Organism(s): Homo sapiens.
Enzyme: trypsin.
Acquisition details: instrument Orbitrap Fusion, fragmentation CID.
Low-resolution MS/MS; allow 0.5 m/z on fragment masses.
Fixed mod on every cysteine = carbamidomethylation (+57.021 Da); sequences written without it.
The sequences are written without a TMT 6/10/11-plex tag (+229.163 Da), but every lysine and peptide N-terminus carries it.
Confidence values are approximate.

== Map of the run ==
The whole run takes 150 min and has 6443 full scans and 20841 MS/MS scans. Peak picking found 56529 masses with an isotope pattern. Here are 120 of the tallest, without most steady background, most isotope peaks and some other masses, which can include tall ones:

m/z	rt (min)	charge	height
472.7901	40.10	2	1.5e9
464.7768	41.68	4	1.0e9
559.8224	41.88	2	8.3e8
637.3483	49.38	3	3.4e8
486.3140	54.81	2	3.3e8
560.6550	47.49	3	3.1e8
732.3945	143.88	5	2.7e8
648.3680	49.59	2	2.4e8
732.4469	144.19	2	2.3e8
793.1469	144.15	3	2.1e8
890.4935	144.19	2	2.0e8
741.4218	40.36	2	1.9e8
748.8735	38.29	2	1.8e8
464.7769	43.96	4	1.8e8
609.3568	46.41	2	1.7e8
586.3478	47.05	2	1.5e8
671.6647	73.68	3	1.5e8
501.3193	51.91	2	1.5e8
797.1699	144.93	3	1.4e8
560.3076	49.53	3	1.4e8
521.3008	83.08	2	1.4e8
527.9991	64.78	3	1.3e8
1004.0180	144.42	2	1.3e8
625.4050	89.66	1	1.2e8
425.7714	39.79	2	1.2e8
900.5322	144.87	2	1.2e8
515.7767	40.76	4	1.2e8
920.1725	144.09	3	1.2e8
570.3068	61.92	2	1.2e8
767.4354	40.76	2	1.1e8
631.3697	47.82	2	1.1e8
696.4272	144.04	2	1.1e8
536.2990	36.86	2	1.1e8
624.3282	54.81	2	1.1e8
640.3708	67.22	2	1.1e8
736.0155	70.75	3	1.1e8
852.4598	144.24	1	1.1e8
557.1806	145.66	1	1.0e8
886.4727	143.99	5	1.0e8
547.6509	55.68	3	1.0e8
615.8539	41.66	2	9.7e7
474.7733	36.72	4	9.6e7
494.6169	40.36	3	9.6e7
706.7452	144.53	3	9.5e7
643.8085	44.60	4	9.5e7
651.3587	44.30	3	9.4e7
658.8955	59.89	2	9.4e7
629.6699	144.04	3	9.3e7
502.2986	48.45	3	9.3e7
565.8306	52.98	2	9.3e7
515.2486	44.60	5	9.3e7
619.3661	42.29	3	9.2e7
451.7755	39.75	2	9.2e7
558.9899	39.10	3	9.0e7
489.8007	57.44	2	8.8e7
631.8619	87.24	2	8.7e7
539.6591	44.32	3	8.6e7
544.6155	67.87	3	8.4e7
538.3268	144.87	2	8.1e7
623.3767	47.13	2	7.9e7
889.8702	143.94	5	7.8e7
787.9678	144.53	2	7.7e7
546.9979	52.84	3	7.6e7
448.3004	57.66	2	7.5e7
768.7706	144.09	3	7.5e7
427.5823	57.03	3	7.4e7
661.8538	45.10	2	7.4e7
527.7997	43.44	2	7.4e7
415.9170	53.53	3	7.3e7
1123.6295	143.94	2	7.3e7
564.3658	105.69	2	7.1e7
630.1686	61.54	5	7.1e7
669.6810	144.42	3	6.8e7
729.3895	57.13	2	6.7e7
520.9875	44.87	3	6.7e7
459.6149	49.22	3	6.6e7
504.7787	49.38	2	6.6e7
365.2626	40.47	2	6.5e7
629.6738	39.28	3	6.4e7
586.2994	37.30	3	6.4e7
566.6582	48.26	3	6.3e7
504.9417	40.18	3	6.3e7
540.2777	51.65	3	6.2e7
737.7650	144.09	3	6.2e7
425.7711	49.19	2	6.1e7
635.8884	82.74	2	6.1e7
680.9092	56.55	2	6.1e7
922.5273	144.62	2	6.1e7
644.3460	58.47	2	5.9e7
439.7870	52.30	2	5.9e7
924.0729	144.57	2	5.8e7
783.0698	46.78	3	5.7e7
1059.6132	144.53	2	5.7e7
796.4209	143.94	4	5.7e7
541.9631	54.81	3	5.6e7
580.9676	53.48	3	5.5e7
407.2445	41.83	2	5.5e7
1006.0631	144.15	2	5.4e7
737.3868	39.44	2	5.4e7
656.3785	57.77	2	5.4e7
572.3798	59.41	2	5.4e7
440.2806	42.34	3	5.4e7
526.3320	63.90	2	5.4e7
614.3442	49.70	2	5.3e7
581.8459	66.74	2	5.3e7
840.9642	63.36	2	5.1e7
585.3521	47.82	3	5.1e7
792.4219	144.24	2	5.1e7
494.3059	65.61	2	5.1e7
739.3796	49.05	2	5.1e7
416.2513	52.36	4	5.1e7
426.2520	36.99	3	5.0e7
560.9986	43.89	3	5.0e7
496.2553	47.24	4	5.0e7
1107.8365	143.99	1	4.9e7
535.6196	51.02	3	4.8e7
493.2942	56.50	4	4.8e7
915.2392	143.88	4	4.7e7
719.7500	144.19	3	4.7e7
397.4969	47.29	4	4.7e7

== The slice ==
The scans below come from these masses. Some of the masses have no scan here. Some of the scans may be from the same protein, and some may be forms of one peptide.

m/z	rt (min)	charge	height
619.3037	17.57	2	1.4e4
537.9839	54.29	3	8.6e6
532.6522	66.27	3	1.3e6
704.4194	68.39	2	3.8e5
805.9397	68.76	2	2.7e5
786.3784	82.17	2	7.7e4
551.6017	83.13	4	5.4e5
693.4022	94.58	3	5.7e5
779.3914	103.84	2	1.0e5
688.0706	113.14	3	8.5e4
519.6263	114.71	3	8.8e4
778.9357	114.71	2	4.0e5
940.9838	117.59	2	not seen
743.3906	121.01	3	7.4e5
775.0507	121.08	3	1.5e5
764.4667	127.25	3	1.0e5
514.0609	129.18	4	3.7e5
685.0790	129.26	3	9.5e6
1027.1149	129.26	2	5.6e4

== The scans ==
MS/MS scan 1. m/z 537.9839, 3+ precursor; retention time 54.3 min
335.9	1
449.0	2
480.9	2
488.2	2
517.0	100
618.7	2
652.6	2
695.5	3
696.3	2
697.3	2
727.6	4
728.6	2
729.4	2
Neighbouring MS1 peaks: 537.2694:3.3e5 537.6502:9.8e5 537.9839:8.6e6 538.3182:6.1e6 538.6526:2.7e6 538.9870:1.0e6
Annotated peaks:
* 488.2 = y2-17
Candidate sequences:
  M(ox)KPEFEK (prob. 0.90)

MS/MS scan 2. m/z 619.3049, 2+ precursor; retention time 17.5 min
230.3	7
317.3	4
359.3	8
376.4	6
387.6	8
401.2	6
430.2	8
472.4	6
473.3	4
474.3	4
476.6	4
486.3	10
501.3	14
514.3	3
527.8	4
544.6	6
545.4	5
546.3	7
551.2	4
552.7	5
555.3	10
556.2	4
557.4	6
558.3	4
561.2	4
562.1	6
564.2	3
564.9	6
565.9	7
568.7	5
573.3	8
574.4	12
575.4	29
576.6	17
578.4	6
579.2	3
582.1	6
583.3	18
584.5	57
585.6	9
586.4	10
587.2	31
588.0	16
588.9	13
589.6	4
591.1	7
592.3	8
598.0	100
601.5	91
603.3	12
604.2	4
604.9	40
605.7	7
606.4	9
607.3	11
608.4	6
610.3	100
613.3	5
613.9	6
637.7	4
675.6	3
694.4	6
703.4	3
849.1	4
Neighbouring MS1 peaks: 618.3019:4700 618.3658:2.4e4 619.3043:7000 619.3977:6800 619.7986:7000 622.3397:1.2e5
Annotated peaks: -
Candidate sequences: no confident match

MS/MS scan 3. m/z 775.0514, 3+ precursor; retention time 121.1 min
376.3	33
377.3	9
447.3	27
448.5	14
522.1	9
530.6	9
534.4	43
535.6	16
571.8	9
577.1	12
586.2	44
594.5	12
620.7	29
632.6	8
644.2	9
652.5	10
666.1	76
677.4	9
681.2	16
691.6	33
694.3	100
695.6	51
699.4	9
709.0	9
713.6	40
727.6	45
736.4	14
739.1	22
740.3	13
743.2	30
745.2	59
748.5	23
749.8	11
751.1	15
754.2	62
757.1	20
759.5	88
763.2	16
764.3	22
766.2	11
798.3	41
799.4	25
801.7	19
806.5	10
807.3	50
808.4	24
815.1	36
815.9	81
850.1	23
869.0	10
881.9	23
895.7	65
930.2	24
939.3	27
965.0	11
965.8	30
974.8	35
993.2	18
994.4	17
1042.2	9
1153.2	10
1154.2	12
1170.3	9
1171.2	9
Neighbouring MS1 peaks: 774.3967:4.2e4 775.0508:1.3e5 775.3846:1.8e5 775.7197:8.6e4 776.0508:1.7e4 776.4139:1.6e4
Annotated peaks:
* 376.3 = y1 +K
* 447.3 = y2 +A
* 534.4 = y3 +S
* 694.3 = y4 +C
* 807.3 = y5 +L
* 763.2 = y10^2
* 798.3 = b6
* 522.1 = b8^2 +PF
* 586.2 = b9^2 +Q
* 666.1 = b10^2 +C
* 895.7 = b13^2 +WLC
* 939.3 = b14^2 +S
* 974.8 = b15^2 +A
* 677.4 = y4-17
* 377.3 = y1 iso1
* 535.6 = y3 iso1
* 799.4 = b6 iso1
* 808.4 = y5 iso1
Candidate sequences:
  SHTGDAPFQCWLCSAK (prob. 0.99)

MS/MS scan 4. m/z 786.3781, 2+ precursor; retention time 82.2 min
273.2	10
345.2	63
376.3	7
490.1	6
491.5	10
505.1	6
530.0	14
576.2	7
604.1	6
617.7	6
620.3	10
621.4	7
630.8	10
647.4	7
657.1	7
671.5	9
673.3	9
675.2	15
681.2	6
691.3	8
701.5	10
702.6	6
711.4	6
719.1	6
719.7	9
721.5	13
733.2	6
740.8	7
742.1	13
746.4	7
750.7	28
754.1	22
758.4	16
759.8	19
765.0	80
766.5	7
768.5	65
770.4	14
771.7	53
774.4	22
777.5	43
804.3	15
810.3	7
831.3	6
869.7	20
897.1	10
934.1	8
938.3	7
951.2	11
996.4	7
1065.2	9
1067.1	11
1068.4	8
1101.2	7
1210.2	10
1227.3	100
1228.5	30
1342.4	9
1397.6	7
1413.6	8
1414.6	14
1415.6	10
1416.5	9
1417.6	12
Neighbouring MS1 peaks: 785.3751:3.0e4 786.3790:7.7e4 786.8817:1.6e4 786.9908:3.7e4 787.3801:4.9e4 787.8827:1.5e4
Annotated peaks:
* 768.5 = y6
* 897.1 = y7 +E
* 996.4 = y8 +V
* 1227.3 = y10 +CA
* 345.2 = b1 +N(deam)
* 505.1 = b2 +C
* 576.2 = b3 +A
* 675.2 = b4 +V
* 804.3 = b5 +E
* 951.2 = b6 +F
* 1065.2 = b7 +N
* 1397.6 = b10 +FGQ
* 490.1 = y4-17
* 604.1 = y5-17
* 657.1 = b4-18
* 647.4 = a4
* 777.5 = precursor-18^2
* 1228.5 = y10 iso1
Candidate sequences:
  N(deam)CAVEFNFGQR (prob. 0.99)

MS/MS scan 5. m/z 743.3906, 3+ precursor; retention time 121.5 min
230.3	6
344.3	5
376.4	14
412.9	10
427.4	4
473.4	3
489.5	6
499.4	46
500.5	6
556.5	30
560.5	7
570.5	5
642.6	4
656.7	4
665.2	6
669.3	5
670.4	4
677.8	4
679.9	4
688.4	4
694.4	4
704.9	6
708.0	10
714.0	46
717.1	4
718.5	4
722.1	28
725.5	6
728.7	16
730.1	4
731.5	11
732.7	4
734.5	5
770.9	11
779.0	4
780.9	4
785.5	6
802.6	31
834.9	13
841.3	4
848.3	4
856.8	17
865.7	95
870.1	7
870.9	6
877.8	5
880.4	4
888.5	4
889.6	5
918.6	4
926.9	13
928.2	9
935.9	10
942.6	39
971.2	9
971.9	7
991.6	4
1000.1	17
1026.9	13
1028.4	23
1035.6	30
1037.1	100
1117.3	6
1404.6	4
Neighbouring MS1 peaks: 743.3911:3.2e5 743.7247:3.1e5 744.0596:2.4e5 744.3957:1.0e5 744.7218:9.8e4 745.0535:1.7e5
Annotated peaks: -
Candidate sequences: no confident match

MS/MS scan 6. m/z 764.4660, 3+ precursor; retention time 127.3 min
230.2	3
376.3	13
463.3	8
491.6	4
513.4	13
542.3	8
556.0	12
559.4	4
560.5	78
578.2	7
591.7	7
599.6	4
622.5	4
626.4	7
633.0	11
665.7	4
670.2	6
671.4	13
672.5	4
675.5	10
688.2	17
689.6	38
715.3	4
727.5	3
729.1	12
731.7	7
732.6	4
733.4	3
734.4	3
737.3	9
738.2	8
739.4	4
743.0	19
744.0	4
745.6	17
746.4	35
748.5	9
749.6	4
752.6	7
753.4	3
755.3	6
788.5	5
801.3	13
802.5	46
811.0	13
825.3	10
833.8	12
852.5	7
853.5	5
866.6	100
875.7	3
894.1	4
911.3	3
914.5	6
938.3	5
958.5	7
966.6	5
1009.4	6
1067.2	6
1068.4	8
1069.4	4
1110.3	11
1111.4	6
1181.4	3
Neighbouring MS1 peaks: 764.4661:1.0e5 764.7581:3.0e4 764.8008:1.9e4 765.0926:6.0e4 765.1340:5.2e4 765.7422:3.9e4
Annotated peaks:
* 376.3 = y1 +K
* 463.3 = y2 +S
* 560.5 = y3 +P
* 688.2 = y4 +Q
* 801.3 = y5 +L
* 914.5 = y6 +L
* 715.3 = b4
* 1110.3 = b8
* 556.0 = b8^2
* 633.0 = b10^2 +PG
* 689.6 = b11^2 +L
* 746.4 = b12^2 +L
* 802.5 = b13^2 +L
* 866.6 = b14^2 +Q
* 958.5 = b16^2 +PS
* 542.3 = y3-18
* 671.4 = y4-17
* 737.3 = b12-17^2 or b12-18^2
* 672.5 = y4-17 iso1
* 1111.4 = b8 iso1
Candidate sequences:
  SLREPVAQPGLLLQPSK (prob. 0.99)

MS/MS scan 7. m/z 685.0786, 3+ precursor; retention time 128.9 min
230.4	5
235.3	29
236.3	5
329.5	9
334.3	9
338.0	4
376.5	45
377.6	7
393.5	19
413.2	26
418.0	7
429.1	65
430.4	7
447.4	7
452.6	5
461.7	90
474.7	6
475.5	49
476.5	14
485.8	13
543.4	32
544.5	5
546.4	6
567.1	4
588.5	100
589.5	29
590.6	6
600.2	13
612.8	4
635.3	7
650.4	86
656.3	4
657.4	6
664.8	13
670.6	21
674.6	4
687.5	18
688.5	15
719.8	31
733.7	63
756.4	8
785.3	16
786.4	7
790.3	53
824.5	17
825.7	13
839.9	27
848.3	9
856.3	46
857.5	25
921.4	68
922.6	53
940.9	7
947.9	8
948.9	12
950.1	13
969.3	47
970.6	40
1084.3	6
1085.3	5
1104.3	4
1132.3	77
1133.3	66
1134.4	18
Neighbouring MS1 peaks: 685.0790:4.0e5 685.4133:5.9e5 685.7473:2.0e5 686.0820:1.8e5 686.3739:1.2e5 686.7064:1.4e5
Annotated peaks:
* 376.5 = y1 +K
* 475.5 = y2 +V
* 588.5 = y3 +L
* 687.5 = y4 +V
* 824.5 = y5 +H
* 921.4 = y6 +P
* 756.4 = y12^2
* 848.3 = y14^2 +AL
* 600.2 = b4
* 657.4 = b5 +G
* 785.3 = b6 +Q
* 856.3 = b7 +A
* 429.1 = b7^2
* 567.1 = b9^2 +LY
* 733.7 = b12^2 +PHV
* 790.3 = b13^2 +L
* 839.9 = b14^2 +V
* 670.6 = y4-17
* 413.2 = y5^2 or b2-17
* 377.6 = y1 iso1
* 476.5 = y2 iso1
* 589.5 = y3 iso1
* 786.4 = b6 iso1
Candidate sequences:
  EALGGQALYPHVLVK (prob. 0.99)

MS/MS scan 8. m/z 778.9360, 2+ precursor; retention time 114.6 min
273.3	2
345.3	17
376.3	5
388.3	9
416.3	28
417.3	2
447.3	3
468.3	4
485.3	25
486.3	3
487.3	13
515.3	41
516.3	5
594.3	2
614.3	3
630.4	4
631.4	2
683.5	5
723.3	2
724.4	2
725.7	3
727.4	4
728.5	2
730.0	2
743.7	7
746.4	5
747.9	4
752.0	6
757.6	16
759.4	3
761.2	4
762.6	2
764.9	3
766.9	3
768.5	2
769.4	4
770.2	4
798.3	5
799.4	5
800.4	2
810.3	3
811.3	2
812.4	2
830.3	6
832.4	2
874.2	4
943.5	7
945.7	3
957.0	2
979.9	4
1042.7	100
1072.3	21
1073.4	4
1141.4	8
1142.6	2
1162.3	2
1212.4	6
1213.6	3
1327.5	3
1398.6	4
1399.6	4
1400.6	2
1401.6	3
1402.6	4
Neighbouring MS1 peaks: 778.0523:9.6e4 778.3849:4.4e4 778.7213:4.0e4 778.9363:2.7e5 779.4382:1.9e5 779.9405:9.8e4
Annotated peaks:
* 485.3 = y4
* 614.3 = y5 +E
* 727.4 = y6 +I
* 945.7 = y8 +AF
* 1042.7 = y9 +P
* 345.3 = b1 +D
* 416.3 = b2 +A
* 515.3 = b3 +V
* 683.5 = b5 +PA
* 830.3 = b6 +F
* 943.5 = b7 +I
* 1072.3 = b8 +E
* 468.3 = y4-17
* 594.3 = b4-18
* 487.3 = a3
* 388.3 = y3 or a2
* 417.3 = b2 iso1
* 486.3 = y4 iso1
* 516.3 = b3 iso1
* 728.5 = y6 iso1
* 1073.4 = b8 iso1
Candidate sequences:
  DAVPAFIEPNVR (prob. 0.99)

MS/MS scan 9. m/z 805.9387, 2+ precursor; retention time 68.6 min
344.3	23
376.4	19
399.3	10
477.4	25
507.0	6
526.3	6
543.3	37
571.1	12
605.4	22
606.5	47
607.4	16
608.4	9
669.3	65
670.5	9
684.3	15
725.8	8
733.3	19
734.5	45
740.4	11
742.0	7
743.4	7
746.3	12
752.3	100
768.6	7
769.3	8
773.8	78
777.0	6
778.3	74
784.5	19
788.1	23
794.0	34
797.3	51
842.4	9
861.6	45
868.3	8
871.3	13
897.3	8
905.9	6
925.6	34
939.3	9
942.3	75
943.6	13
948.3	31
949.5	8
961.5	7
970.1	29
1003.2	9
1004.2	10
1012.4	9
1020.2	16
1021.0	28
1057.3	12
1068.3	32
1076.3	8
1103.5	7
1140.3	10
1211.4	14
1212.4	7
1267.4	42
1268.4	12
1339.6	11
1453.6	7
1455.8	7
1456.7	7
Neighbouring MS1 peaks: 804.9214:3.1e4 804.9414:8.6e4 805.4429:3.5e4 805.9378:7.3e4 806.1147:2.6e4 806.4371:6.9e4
Annotated peaks:
* 543.3 = y5
* 743.4 = y7 +AE
* 871.3 = y9 +GA
* 942.3 = y10 +A
* 1057.3 = y11 +D
* 1267.4 = y13 +PL
* 344.3 = b1 +N
* 669.3 = b4 +PLD
* 740.4 = b5 +A
* 868.3 = b7 +GA
* 939.3 = b8 +A
* 1068.3 = b9 +E
* 769.3 = a6
* 670.5 = b4 iso1
* 1268.4 = y13 iso1
Candidate sequences:
  NPLDAGAAEPIASR (prob. 0.99)

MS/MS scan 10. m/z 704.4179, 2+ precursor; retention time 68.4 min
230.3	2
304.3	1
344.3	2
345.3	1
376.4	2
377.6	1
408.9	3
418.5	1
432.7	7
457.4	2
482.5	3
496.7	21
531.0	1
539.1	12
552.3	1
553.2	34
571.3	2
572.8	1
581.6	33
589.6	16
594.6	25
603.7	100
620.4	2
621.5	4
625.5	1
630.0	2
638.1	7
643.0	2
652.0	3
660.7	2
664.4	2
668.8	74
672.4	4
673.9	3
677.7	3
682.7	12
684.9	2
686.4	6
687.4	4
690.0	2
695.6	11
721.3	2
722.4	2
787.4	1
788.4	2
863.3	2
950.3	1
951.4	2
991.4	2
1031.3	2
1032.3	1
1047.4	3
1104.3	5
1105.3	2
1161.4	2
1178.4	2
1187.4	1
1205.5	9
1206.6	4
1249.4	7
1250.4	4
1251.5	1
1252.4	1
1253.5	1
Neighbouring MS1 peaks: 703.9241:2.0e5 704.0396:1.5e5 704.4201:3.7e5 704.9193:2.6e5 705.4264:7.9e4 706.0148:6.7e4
Annotated peaks:
* 589.6 = y3 +NVK
* 686.4 = y4 +P
* 621.5 = b3 +N(deam)LY
* 722.4 = b4 +T
* 457.4 = y2-18
* 603.7 = b3-18
* 695.6 = precursor-18^2
Candidate sequences:
  N(deam)LYTPNVK (prob. 0.40)
  NLYTPN(deam)VK (prob. 0.30)
  something else (prob. 0.30)
Localization is not certain.

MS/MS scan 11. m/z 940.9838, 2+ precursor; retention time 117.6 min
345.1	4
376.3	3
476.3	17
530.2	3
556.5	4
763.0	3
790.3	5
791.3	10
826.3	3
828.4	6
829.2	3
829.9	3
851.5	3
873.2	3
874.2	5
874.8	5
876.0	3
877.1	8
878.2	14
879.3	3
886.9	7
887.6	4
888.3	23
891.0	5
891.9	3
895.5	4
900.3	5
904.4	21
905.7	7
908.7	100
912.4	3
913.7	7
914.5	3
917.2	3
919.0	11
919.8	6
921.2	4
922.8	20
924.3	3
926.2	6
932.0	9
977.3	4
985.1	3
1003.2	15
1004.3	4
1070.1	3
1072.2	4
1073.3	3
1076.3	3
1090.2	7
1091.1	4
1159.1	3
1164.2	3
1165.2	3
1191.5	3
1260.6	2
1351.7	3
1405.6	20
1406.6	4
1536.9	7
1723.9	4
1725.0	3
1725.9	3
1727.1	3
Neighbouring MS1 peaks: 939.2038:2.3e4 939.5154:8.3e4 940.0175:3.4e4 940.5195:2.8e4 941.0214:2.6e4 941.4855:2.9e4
Annotated peaks:
* 476.3 = y4
* 878.2 = y8
* 977.3 = y9 +V
* 1191.5 = y11 +TL
* 1351.7 = y12 +C
* 345.1 = b1 +D
* 530.2 = b3 +GQ
* 904.4 = b6 +CTL
* 1003.2 = b7 +V
* 1405.6 = b11
* 791.3 = y7 or b5
* 932.0 = precursor-18^2
* 879.3 = y8 iso1
* 1004.3 = b7 iso1
* 1406.6 = b11 iso1
Candidate sequences:
  DGQCTLVSSLDSTLR (prob. 0.99)

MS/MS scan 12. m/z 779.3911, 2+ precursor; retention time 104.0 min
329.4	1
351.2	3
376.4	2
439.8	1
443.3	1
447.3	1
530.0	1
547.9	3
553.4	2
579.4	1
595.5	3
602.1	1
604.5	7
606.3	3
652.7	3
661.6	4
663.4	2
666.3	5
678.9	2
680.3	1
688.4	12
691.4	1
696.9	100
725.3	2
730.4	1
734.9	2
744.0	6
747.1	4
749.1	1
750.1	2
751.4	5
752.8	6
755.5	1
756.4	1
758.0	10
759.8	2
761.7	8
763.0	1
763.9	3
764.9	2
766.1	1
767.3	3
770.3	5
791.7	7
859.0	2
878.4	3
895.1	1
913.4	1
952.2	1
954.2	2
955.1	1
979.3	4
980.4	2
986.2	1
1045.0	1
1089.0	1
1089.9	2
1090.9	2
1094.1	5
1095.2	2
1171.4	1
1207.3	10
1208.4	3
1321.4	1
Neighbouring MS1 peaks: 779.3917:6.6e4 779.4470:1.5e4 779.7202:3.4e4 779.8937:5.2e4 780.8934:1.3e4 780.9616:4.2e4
Annotated peaks:
* 351.2 = y3 +NAF
* 767.3 = y7
* 606.3 = b3 +VNY
* 979.3 = b7
* 1207.3 = b9 +DI
* 770.3 = precursor-18^2
* 980.4 = b7 iso1
* 1208.4 = b9 iso1
Candidate sequences:
  VNYGQSTDINAF (prob. 0.99)

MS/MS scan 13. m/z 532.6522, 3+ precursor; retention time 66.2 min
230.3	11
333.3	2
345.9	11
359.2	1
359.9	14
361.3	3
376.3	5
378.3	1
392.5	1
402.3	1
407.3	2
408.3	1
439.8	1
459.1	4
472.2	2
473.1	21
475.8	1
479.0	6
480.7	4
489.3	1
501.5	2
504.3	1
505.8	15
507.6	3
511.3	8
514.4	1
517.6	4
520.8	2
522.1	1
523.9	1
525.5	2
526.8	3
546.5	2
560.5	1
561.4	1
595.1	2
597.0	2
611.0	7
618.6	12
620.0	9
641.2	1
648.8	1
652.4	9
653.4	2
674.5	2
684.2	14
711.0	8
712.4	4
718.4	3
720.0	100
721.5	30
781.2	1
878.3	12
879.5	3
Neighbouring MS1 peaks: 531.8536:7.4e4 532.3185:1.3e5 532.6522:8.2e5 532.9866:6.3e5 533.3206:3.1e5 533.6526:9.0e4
Annotated peaks:
* 376.3 = y1 +K
* 652.4 = y3 +FE
* 878.3 = y5 +PE
* 618.6 = y6^2 +K
* 361.3 = b1 +M
* 718.4 = b2 +K
* 359.9 = b2^2
* 473.1 = b4^2 +PE
* 546.5 = b5^2 +F
* 611.0 = b6^2 +E
* 333.3 = a1
* 526.8 = precursor-18^3
* 653.4 = y3 iso1
* 879.5 = y5 iso1
Candidate sequences:
  MKPEFEK (prob. 0.99)

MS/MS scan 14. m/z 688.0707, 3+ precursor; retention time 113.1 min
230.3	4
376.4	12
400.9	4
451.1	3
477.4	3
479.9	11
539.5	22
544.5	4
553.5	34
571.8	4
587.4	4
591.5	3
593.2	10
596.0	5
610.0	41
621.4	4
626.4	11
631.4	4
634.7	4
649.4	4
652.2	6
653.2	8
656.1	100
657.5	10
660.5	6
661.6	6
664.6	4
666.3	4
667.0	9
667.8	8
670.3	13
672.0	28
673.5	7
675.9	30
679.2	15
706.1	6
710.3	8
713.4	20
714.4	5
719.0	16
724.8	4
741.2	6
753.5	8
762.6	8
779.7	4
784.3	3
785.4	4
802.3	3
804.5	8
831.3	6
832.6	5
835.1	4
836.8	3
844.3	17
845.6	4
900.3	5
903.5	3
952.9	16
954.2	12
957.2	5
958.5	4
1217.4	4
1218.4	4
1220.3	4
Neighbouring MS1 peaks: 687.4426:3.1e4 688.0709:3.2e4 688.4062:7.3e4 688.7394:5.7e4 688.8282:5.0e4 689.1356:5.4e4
Annotated peaks:
* 376.4 = y1 +K
* 539.5 = y2 +Y
* 626.4 = y3 +S
* 713.4 = y4 +S
* 587.4 = b1 +K
* 400.9 = b3^2 +VN
* 553.5 = b6^2 +TGF
* 610.0 = b7^2 +L
* 719.0 = b9^2 +MS
* 762.6 = b10^2 +S
* 753.5 = b10-18^2
* 844.3 = b11^2 or y5
* 714.4 = y4 iso1
Candidate sequences:
  KVNTGFLMSSYK (prob. 0.99)

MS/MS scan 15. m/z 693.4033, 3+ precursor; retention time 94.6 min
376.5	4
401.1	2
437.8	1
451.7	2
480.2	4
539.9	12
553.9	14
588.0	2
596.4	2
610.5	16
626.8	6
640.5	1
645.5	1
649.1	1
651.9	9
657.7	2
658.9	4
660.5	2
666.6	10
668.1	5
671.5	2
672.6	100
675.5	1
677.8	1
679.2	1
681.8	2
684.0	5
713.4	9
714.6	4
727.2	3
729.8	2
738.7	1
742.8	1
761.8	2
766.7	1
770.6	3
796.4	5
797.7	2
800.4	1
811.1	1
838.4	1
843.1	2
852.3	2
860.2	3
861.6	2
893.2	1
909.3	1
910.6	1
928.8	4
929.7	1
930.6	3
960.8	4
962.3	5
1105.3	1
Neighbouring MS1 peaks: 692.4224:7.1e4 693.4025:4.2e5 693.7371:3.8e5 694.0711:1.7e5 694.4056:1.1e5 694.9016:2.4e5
Compared with scan 14, this peptide measures about 16.00 Da heavier. Recurring here: that scan's y1 and y4. Moved by the same mass, divided by the ion's charge: scan 14's b9^2 to 727.2, b10^2 to 770.6.
Annotated peaks:
* 376.5 = y1 +K
* 713.4 = y4 +SSY
* 727.2 = b9^2
* 770.6 = b10^2 +S
* 843.1 = b11-18^2
* 930.6 = a5
Candidate sequences:
  KVNTGFLM(ox)SSYK (prob. 0.90)

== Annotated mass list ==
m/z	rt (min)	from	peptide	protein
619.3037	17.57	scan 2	unknown	-
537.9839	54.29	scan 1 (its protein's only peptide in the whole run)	M(ox)KPEFEK	PDIA5 (rests on one peptide)
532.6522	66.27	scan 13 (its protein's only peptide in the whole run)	MKPEFEK	PDIA5 (rests on one peptide)
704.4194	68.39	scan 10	N(deam)LYTPNVK (only a guess)	TANC1, if the peptide is right
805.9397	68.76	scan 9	NPLDAGAAEPIASR	CIT
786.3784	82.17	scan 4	N(deam)CAVEFNFGQR	HNRNPUL1
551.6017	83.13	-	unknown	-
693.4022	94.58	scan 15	KVNTGFLM(ox)SSYK	ARPIN
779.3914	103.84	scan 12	VNYGQSTDINAF	PCYOX1
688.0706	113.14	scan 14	KVNTGFLMSSYK	ARPIN
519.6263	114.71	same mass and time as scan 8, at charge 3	DAVPAFIEPNVR	SFXN4
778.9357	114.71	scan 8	DAVPAFIEPNVR	SFXN4
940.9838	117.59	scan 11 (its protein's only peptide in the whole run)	DGQCTLVSSLDSTLR	WDR83 (rests on one peptide)
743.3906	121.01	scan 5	unknown	-
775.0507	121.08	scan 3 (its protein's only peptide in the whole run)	SHTGDAPFQCWLCSAK	ZFP64 (or a close relative) (rests on one peptide)
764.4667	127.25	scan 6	SLREPVAQPGLLLQPSK	TANC1
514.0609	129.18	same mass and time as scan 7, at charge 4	EALGGQALYPHVLVK	HNRNPUL1
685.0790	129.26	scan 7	EALGGQALYPHVLVK	HNRNPUL1
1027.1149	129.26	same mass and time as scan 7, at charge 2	EALGGQALYPHVLVK	HNRNPUL1

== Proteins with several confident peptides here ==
- Scans 4 and 7: 2 peptides of Heterogeneous nuclear ribonucleoprotein U-like protein 1 (HNRNPUL1, Q9BUJ2). These scans cover residues 361-386 of its 856 residues.